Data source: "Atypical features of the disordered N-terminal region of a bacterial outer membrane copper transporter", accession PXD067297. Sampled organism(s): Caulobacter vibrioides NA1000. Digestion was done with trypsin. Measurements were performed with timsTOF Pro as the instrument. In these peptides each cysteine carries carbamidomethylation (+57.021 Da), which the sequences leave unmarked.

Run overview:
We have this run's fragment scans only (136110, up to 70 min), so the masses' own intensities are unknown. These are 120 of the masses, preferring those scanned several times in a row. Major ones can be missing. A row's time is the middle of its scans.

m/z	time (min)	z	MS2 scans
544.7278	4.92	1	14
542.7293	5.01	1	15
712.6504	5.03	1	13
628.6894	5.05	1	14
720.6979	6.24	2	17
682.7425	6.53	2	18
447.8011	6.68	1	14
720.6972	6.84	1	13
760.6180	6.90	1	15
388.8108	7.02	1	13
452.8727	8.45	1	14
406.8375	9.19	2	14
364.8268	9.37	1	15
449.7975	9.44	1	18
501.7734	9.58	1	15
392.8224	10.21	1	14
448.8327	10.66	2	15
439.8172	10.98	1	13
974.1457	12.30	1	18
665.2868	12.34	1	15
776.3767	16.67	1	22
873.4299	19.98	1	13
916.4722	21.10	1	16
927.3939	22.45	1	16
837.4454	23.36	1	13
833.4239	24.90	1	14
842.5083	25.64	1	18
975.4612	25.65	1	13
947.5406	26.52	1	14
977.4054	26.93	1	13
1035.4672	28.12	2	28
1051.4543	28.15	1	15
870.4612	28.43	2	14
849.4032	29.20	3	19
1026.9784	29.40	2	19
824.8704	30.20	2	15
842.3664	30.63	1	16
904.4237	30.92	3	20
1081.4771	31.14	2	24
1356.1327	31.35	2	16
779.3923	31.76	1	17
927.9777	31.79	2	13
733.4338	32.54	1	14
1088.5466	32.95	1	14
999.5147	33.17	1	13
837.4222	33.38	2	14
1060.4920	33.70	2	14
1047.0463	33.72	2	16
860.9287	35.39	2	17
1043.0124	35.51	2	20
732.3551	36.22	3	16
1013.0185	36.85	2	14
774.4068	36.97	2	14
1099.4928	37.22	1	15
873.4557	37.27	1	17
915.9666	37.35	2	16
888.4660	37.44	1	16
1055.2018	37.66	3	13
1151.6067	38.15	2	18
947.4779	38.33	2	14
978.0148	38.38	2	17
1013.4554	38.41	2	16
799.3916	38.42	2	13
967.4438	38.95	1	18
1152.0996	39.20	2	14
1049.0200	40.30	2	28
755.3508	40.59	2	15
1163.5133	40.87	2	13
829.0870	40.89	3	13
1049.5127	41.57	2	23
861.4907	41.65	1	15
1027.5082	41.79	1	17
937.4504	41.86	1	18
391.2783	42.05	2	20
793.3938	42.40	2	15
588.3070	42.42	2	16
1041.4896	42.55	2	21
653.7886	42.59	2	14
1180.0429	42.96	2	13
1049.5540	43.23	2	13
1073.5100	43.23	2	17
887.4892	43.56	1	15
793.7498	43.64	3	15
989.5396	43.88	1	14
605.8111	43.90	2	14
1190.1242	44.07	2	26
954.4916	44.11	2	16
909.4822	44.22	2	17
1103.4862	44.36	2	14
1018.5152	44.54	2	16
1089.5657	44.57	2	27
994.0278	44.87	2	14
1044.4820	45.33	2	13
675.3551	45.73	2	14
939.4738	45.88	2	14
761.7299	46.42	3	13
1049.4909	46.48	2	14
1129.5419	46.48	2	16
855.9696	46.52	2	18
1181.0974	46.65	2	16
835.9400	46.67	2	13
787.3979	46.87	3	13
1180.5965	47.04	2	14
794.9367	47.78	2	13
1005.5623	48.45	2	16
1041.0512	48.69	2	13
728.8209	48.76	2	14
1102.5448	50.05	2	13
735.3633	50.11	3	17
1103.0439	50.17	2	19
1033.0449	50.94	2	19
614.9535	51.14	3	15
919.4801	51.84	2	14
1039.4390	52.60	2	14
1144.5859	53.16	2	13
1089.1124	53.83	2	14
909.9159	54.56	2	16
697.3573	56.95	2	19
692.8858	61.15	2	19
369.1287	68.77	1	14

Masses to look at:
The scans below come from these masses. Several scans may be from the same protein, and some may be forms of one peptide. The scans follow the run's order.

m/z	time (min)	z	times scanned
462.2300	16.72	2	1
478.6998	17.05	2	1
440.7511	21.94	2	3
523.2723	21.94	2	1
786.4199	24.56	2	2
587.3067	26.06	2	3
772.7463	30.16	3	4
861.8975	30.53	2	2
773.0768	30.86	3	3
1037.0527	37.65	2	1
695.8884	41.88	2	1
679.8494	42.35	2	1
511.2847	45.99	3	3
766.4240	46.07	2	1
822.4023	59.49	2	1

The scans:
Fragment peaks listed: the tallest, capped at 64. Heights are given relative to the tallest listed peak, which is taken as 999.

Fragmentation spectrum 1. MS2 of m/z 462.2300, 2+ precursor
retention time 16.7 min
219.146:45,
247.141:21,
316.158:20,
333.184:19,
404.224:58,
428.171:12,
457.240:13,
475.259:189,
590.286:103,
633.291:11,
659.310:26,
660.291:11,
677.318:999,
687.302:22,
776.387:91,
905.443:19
Matched peaks: y3+ +TGR (333.18) | y4+ +A (404.22) | y5+ +A (475.26) | y6+ +D (590.29) | y7+ +S (677.32) | y8+ +V (776.39) | b2+ +FV (247.14) | y3-NH3+ (316.16) | y7-H2O+ (659.31) | y7-NH3+ (660.29) | a2+ (219.15)
Candidate: FVSDAATGR
Confidence: high
Protein: Phosphate-binding protein (CCNA_01583, A0A0H3C9T4)

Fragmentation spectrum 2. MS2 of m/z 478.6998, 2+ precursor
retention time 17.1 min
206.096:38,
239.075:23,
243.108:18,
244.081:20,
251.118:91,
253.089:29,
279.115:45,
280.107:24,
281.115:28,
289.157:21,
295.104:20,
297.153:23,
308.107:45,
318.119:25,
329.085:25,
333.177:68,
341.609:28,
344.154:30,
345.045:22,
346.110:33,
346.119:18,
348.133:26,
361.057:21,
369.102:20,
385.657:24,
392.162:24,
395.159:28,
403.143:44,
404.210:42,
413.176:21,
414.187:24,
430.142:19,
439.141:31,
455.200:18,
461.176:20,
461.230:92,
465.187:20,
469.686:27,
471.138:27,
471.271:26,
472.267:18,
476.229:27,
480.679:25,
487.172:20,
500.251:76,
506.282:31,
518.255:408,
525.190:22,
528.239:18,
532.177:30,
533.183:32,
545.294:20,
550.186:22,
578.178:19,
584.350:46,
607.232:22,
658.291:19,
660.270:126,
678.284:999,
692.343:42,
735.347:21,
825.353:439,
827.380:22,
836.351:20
Matched peaks: y3+ +GEK (333.18) | y4+ +A (404.21) | y5+ +G (461.23) | y6+ +G (518.26) | y7+ +C (678.28) | y8+ +F (825.35) | y8++ (413.18) | b2+ +MF (279.12) | b3+ +C (439.14) | y6-H2O+ (500.25) | y7-H2O+ (660.27) | a2+ (251.12) | int. GGAG (243.11) | int. FC (308.11) | int. CGGA (346.12)
Candidate: MFCGGAGEK
Confidence: high
Protein: Phosphate-binding protein (CCNA_01583, A0A0H3C9T4)

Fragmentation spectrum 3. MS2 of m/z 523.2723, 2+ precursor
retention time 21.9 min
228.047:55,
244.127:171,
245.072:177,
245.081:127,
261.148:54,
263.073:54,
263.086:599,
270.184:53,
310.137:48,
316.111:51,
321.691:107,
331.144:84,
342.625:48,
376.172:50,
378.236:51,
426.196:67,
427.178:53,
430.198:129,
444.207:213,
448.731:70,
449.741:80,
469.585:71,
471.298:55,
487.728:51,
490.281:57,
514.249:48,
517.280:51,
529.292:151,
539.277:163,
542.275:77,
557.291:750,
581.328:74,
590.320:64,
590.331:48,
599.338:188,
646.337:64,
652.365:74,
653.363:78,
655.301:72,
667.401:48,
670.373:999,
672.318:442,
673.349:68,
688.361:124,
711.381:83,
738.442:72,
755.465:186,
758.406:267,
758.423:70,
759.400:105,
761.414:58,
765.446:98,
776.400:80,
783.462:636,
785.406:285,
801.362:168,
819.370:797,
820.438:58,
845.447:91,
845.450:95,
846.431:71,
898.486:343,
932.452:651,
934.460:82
Matched peaks: y2+ +DE (263.09) | y3+ +I (376.17) | y7+ (819.37) | y8+ +L (932.45) | b5+ (599.34) | b6+ +A (670.37) | b7+ +I (783.46) | b8+ +D (898.49) | b8++ (449.74) | y7-H2O+ (801.36) | b5-H2O+ (581.33) | b6-H2O+ (652.37) | b7-H2O+ (765.45) | a7+ (755.47) | int. KD (244.13) | int. DEA (316.11) | int. KDEA (444.21)
Candidate: ILKDEAIDE
Confidence: high
Protein: Ribonuclease D (rnd, A0A0H3CAA2)

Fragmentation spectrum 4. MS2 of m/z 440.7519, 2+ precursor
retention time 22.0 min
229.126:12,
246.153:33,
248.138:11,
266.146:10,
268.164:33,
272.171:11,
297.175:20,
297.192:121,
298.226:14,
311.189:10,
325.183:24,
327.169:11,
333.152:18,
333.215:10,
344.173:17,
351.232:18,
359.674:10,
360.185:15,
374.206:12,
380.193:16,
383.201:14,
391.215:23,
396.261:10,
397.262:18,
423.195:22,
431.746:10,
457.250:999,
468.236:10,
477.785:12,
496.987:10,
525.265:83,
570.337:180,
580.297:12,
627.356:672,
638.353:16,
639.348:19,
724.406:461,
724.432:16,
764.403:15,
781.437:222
Matched peaks: y2+ +AR (246.15) | y4+ +PN (457.25) | y4++ (229.13) | y5+ +L (570.34) | y6+ +G (627.36) | y7+ +P (724.41) | y8+ +G (781.44) | y8++ (391.22) | y8-NH3+ (764.40) | p-H2O++ (431.75) | int. PGL (268.16) | int. LPN (325.18)
Candidate: VGPGLPNAR
Confidence: high
Protein: Phosphate-binding protein (CCNA_01583, A0A0H3C9T4)

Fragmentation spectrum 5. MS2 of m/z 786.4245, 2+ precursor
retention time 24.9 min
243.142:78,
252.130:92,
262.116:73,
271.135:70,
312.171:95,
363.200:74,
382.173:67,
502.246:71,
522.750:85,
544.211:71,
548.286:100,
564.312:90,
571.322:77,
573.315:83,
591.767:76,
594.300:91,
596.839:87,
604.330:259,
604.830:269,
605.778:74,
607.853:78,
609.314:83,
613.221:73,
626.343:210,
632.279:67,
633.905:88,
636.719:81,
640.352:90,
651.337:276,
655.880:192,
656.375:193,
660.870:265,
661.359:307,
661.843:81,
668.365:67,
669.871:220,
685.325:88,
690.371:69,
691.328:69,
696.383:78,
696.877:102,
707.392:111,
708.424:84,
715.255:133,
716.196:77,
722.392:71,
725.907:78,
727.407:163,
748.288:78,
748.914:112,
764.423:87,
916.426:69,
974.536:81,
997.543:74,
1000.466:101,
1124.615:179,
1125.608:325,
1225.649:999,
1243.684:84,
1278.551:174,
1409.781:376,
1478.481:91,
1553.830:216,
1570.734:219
Matched peaks: y13+ (1243.68) | y15++ +SI (722.39) | b8+ (727.41) | b12+ (1124.62) | b13+ +T (1225.65) | b14++ +I (669.87) | b15+ +A (1409.78) | b16++ +S (748.91) | b13-H2O++ (604.33) | b14-H2O++ (660.87) | b14-NH3++ (661.36) | b15-H2O++ (696.38) | b15-NH3++ (696.88) | b13-H2O++ iso1 (604.83)
Candidate: GASINGVKPTAQTIASG
Confidence: high
Protein: Phosphate-binding protein (CCNA_01583, A0A0H3C9T4)

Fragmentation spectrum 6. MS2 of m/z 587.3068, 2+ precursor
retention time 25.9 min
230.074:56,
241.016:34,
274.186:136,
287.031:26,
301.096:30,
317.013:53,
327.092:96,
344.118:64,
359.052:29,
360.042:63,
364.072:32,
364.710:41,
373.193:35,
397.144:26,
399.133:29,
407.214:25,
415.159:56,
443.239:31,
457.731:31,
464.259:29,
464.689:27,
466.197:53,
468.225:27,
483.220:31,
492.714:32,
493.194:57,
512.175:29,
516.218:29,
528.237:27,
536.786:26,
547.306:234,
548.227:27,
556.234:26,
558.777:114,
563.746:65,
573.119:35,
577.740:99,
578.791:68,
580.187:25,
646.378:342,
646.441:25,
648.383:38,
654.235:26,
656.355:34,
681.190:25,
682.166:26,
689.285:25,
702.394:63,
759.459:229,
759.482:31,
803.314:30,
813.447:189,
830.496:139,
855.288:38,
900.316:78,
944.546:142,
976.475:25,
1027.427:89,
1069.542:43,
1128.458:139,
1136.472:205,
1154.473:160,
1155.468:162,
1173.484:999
Matched peaks: y5+ (547.31) | y6+ +V (646.38) | y7+ +I (759.46) | y8+ +A (830.50) | y9+ +N (944.55) | b2+ +ND (230.07) | b3+ +N (344.12) | b4+ +A (415.16) | b5+ +I (528.24) | y9-NH3++ (464.26) | b3-NH3+ (327.09) | b4-H2O+ (397.14) | p-NH3++ (578.79)
Candidate: NDNAIVGTIEK
Confidence: high
Protein: Phosphate-binding protein (CCNA_01583, A0A0H3C9T4)

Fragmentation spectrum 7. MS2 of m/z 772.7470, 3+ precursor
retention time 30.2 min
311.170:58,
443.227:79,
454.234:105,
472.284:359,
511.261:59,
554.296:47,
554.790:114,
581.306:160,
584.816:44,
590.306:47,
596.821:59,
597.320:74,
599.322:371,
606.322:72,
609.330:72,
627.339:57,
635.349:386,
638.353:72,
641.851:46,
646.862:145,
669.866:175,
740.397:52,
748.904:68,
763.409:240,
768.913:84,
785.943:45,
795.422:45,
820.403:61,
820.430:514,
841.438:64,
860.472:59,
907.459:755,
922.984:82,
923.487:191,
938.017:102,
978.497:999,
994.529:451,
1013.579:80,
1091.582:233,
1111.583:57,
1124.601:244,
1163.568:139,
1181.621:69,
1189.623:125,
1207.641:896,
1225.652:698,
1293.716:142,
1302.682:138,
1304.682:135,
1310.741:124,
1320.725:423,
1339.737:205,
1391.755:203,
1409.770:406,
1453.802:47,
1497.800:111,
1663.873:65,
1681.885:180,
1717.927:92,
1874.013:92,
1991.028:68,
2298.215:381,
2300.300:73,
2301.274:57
Against scan 5, the neutral mass is about 744.38 Da heavier. The peaks in common include that scan's b12+, b13+, b14++, b15+ and b16++.
Matched peaks: y4+ (472.28) | y5+ +Y (635.35) | y6+ +Q (763.41) | y7+ +G (820.43) | y8+ +S (907.46) | y8++ (454.23) | y9+ +A (978.50) | y10+ +I (1091.58) | y11++ +T (596.82) | y15++ (795.42) | y16+ +K (1717.93) | y18+ +GV (1874.01) | y19++ +N (994.53) | b5+ (443.23) | b7+ +GV (599.32) | b12+ (1124.60) | b13+ +T (1225.65) | b14++ +I (669.87) | b15+ +A (1409.77) | b16++ +S (748.90) | b18+ +GQ (1681.89) | b18++ (841.44) | b19++ +Y (922.98) | y12-H2O+ (1302.68) | b4-H2O+ (311.17) | b7-H2O+ (581.31) | b12-NH3++ (554.30) | b13-H2O+ (1207.64) | b14-H2O+ (1320.73) | b16-NH3++ (740.40) | b17-NH3++ (768.91) | b18-H2O+ (1663.87) | y11++ iso1 (597.32)
Candidate: GASINGVKPTAQTIASGQYPLSR
Confidence: high
Protein: Phosphate-binding protein (CCNA_01583, A0A0H3C9T4)

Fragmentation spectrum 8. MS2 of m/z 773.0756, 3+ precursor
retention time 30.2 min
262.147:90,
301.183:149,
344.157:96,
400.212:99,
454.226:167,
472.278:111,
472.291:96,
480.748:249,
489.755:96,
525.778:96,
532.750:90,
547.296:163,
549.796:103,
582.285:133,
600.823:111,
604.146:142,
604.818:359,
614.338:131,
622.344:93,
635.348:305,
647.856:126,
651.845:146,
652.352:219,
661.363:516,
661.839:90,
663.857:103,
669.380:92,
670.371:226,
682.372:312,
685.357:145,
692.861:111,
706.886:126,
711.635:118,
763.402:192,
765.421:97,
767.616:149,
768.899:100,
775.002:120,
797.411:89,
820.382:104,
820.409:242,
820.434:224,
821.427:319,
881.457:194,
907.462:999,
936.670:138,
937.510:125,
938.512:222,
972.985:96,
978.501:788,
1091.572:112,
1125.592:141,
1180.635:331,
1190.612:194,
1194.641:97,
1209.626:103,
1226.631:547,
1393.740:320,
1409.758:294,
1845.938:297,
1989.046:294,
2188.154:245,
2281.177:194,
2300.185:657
Against scan 7, the neutral mass is about 0.99 Da heavier. The peaks in common include that scan's y4+, y5+, y6+, y7+, y8+, y9+ and y10+. Moved by the same mass, divided by the ion's charge: that scan's b12+ to 1125.59, b13+ to 1226.63, b14++ to 670.37.
Matched peaks: y2+ +SR (262.15) | y4+ +PL (472.29) | y5+ +Y (635.35) | y6+ +Q (763.40) | y7+ +G (820.43) | y8+ +S (907.46) | y9+ +A (978.50) | y9++ (489.76) | y10+ +I (1091.57) | y18++ (937.51) | y19+ +N[Deamidated] (1989.05) | b12+ (1125.59) | b13+ +T (1226.63) | b14++ +I (670.37) | b19+ (1845.94) | y9-H2O++ (480.75) | y12-H2O++ (651.85) | b7-H2O+ (582.29) | b13-NH3+ (1209.63) | b13-H2O++ (604.82) | b14-H2O++ (661.36) | b15-NH3+ (1393.74) | b17-H2O++ (768.90) | int. ASGQ (344.16) | y12-H2O++ iso1 (652.35)
Candidate: GASIN[Deamidated]GVKPTAQTIASGQYPLSR
Confidence: fairly high
Protein: Phosphate-binding protein (CCNA_01583, A0A0H3C9T4)

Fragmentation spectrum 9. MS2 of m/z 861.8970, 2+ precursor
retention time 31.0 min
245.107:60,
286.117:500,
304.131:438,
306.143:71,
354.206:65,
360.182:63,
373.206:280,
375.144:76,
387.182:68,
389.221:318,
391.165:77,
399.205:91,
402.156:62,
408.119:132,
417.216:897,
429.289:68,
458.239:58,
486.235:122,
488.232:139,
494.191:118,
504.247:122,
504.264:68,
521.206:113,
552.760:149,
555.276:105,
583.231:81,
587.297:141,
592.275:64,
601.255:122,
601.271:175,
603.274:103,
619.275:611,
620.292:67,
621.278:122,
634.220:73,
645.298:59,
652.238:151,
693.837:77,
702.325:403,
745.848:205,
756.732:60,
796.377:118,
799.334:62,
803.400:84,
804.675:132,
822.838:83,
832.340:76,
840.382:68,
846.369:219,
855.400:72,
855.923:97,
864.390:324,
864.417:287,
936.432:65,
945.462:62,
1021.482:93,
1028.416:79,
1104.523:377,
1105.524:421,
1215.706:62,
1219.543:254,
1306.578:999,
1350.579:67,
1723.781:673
Matched peaks: y3+ +PEK (373.21) | y4+ +D (488.23) | y5+ +V (587.30) | y6+ +D (702.33) | y8+ +AY (936.43) | y10+ +PA (1104.52) | y10++ (552.76) | y11+ +D (1219.54) | y12+ +S (1306.58) | y14++ +AI (745.85) | y15++ +T (796.38) | b3+ +MTA (304.13) | b4+ +I (417.22) | b5+ +S (504.25) | b6+ +D (619.28) | b10+ (1021.48) | b13+ +DVD (1350.58) | b3-H2O+ (286.12) | b4-H2O+ (399.21) | b5-H2O+ (486.24) | b6-H2O+ (601.27) | b9-H2O+ (840.38) | a4+ (389.22) | int. AAY (306.14) | y10+ iso1 (1105.52)
Candidate: MTAISDPAAYDVDPEK
Confidence: high
Protein: Ribonuclease D (rnd, A0A0H3CAA2)

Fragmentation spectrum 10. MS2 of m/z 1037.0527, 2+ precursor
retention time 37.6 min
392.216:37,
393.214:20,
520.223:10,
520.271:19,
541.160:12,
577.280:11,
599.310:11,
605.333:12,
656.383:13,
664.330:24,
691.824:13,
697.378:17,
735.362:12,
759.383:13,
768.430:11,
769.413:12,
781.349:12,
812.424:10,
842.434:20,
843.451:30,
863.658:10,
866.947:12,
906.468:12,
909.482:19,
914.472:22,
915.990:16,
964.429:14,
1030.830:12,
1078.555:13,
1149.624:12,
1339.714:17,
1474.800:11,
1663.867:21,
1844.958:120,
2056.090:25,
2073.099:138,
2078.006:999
Against scan 7, the neutral mass is about 243.13 Da lighter. Shared peaks include that scan's b7+. Shifted by that mass: scan 7's y5+ to 392.22 (y3+ here), y6+ to 520.27 (y4+ here), y8+ to 664.33 (y6+ here), y9+ to 735.36 (y7+ here), y16+ to 1474.80 (y14+ here).
Matched peaks: y3+ +YPL (392.22) | y4+ +Q (520.27) | y6+ +SG (664.33) | y7+ +A (735.36) | y14+ (1474.80) | b7+ (599.31) | b19+ (1844.96) | b18-H2O+ (1663.87) | b19-NH3++ (914.47) | p+ (2073.10)
Candidate: GASINGVKPTAQTIASGQYPL
Confidence: fairly high
Protein: Phosphate-binding protein (CCNA_01583, A0A0H3C9T4)

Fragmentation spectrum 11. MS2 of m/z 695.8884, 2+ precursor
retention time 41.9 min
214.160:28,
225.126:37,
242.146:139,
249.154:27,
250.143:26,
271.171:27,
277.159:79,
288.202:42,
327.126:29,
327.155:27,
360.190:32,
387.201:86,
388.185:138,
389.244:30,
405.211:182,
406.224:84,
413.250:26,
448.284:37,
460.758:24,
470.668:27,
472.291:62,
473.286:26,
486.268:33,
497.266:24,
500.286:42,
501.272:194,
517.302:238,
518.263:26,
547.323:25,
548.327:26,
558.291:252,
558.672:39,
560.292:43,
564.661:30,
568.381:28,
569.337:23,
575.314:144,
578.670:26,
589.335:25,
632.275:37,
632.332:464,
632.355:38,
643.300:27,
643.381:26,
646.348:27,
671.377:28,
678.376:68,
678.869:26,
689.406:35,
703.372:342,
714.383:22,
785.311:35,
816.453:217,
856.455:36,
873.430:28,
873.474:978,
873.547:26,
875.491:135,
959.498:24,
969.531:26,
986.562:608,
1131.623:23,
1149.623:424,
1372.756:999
Matched peaks: y2+ +LR (288.20) | y3+ +T (389.24) | y4+ +Q (517.30) | y5+ +D (632.33) | y6+ +A (703.37) | y7+ +L (816.45) | y8+ +G (873.47) | y9+ +L (986.56) | y10+ +Y (1149.62) | b2+ +QL (242.15) | b3+ +Y (405.21) | b5+ +LG (575.31) | y2-NH3+ (271.17) | y9-NH3+ (969.53) | y10-H2O+ (1131.62) | b2-NH3+ (225.13) | b3-H2O+ (387.20) | b3-NH3+ (388.19) | b4-H2O+ (500.29) | b4-NH3+ (501.27) | b5-NH3+ (558.29) | b6-NH3+ (671.38) | b8-H2O+ (856.46) | a5+ (547.32)
Candidate: QLYLGLADQTLR
Confidence: high
Protein: Phosphate-binding protein (CCNA_01583, A0A0H3C9T4)

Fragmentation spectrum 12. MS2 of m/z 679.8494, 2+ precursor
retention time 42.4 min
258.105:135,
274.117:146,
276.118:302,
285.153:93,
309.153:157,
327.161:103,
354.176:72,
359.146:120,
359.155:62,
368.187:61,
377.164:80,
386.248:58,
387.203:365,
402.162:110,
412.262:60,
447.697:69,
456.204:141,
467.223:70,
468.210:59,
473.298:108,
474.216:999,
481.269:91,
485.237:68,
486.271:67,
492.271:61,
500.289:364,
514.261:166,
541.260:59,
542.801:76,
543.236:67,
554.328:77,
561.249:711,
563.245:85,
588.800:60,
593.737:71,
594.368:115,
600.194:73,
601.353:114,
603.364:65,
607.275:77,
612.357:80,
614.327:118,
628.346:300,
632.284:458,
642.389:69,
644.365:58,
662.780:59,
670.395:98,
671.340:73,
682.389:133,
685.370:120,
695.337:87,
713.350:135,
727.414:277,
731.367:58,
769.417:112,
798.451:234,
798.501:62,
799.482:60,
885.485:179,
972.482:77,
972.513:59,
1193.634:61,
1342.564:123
Matched peaks: y2+ +QE (276.12) | y3+ +T (377.16) | y4+ +P (474.22) | y5+ +S (561.25) | y6+ +A (632.28) | b2+ +LC (274.12) | b3+ +L (387.20) | b4+ +I (500.29) | b5+ +Q (628.35) | b6+ +V (727.41) | b7+ +A (798.45) | b8+ +S (885.49) | y2-H2O+ (258.11) | y3-H2O+ (359.16) | y4-H2O+ (456.20) | y5-H2O+ (543.24) | y7-H2O+ (713.35) | b11-H2O+ (1193.63) | p-NH3++ (671.34)
Candidate: LCLIQVASPTQE
Confidence: high
Protein: Ribonuclease D (rnd, A0A0H3CAA2)

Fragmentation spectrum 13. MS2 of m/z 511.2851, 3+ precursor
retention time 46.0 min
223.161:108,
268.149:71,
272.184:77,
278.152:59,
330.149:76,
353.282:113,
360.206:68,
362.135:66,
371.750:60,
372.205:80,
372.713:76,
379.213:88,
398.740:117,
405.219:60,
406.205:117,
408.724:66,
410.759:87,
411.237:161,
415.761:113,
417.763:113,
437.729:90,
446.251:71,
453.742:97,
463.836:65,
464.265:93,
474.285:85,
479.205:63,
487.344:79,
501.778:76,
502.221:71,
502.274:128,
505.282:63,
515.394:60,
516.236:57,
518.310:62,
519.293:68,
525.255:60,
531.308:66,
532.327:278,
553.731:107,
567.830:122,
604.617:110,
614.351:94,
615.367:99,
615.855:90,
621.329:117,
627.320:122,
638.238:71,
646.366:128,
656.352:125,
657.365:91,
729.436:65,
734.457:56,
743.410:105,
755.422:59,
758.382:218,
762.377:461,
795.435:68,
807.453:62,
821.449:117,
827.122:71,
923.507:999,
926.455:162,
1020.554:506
Matched peaks: y2+ +MK (278.15) | y3+ +Q (406.21) | y4+ +I (519.29) | y5+ +H (656.35) | y6+ +V (755.42) | y8+ +PA (923.51) | y9+ +P (1020.55) | y11++ +PL (615.86) | y4-NH3+ (502.27) | y7-NH3++ (405.22) | y8-NH3++ (453.74) | p-H2O+++ (505.28) | int. PAVHIQ (646.37)
Candidate: GMIPLPPAVHIQMK
Confidence: high
Protein: Phosphate-binding protein (CCNA_01583, A0A0H3C9T4)

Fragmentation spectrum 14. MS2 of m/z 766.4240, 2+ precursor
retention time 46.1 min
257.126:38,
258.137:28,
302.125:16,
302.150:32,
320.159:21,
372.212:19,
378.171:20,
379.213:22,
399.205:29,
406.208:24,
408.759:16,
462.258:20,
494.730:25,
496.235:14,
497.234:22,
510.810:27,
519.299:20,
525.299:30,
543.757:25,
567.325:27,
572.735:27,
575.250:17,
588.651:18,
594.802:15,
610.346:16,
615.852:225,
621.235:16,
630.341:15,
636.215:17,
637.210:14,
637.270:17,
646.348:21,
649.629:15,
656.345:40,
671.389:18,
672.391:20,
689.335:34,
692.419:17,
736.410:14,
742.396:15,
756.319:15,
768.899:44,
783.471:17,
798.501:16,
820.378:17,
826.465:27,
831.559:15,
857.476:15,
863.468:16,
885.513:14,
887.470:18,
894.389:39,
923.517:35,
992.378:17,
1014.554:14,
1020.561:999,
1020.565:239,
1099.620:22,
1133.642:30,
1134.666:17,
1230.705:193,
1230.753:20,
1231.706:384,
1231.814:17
Same neutral mass as scan 13, in a different charge state and at about the same time. Recurring here: scan 13's y3+, y4+, y5+, y8+, y9+ and y11++.
Matched peaks: y3+ +QMK (406.21) | y4+ +I (519.30) | y5+ +H (656.35) | y7+ +AV (826.47) | y8+ +P (923.52) | y8++ (462.26) | y9+ +P (1020.57) | y10+ +L (1133.64) | y10++ (567.33) | y11+ +P (1230.71) | y11++ (615.85) | y12++ +I (672.39) | b3+ +GMI (302.15) | b4+ +P (399.21)
Candidate: GMIPLPPAVHIQMK
Confidence: high
Protein: Phosphate-binding protein (CCNA_01583, A0A0H3C9T4)

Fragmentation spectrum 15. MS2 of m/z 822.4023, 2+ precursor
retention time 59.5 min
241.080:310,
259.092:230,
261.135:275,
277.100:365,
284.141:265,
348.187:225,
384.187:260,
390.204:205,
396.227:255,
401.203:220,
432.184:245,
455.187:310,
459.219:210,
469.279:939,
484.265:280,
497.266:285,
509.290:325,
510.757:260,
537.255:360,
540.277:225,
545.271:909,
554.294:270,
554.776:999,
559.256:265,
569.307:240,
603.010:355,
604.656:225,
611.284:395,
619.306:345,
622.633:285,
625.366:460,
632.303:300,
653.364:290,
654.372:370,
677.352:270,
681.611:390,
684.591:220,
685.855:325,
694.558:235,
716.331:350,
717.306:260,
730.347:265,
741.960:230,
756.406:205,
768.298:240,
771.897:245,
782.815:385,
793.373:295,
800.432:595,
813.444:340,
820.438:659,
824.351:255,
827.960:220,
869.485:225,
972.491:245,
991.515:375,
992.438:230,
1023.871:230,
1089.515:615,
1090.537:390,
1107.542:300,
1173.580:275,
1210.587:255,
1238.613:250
Matched peaks: y2+ +EE (277.10) | y4+ +FL (537.26) | b4+ (384.19) | b5+ +L (497.27) | b6+ +G (554.29) | b7+ +V (653.36) | b8+ +F (800.43) | b11+ +GYS (1107.54) | y2-H2O+ (259.09) | b11-NH3+ (1090.54) | a5+ (469.28) | a7+ (625.37)
Candidate: TPNALGVFGYSFLEE
Confidence: high
Protein: Phosphate-binding protein (CCNA_01583, A0A0H3C9T4)

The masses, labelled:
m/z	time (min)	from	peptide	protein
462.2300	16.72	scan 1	FVSDAATGR	Phosphate-binding protein (A0A0H3C9T4)
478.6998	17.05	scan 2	MFCGGAGEK	Phosphate-binding protein (A0A0H3C9T4)
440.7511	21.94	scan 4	VGPGLPNAR	Phosphate-binding protein (A0A0H3C9T4)
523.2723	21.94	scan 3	ILKDEAIDE	rnd
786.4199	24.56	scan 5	GASINGVKPTAQTIASG	Phosphate-binding protein (A0A0H3C9T4)
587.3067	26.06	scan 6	NDNAIVGTIEK	Phosphate-binding protein (A0A0H3C9T4)
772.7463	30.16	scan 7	GASINGVKPTAQTIASGQYPLSR	Phosphate-binding protein (A0A0H3C9T4)
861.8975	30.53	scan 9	MTAISDPAAYDVDPEK	rnd
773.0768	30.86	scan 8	GASIN[Deamidated]GVKPTAQTIASGQYPLSR	Phosphate-binding protein (A0A0H3C9T4)
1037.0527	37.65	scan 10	GASINGVKPTAQTIASGQYPL	Phosphate-binding protein (A0A0H3C9T4)
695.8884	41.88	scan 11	QLYLGLADQTLR	Phosphate-binding protein (A0A0H3C9T4)
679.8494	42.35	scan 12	LCLIQVASPTQE	rnd
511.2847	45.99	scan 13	GMIPLPPAVHIQMK	Phosphate-binding protein (A0A0H3C9T4)
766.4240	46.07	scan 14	GMIPLPPAVHIQMK	Phosphate-binding protein (A0A0H3C9T4)
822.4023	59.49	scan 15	TPNALGVFGYSFLEE	Phosphate-binding protein (A0A0H3C9T4)

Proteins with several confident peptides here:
- Scans 1, 2, 4, 5, 6, 7, 8, 10, 11, 13, 14 and 15: 10 peptides of Phosphate-binding protein (CCNA_01583, A0A0H3C9T4). These scans cover residues 68-76, 130-141, 156-164, 225-250, 257-279, 303-311 and 319-332 of its 346 residues.
- Scans 3, 9 and 12: 3 peptides of Ribonuclease D (rnd, A0A0H3CAA2). These scans cover residues 39-50, 181-196 and 235-243 of its 389 residues.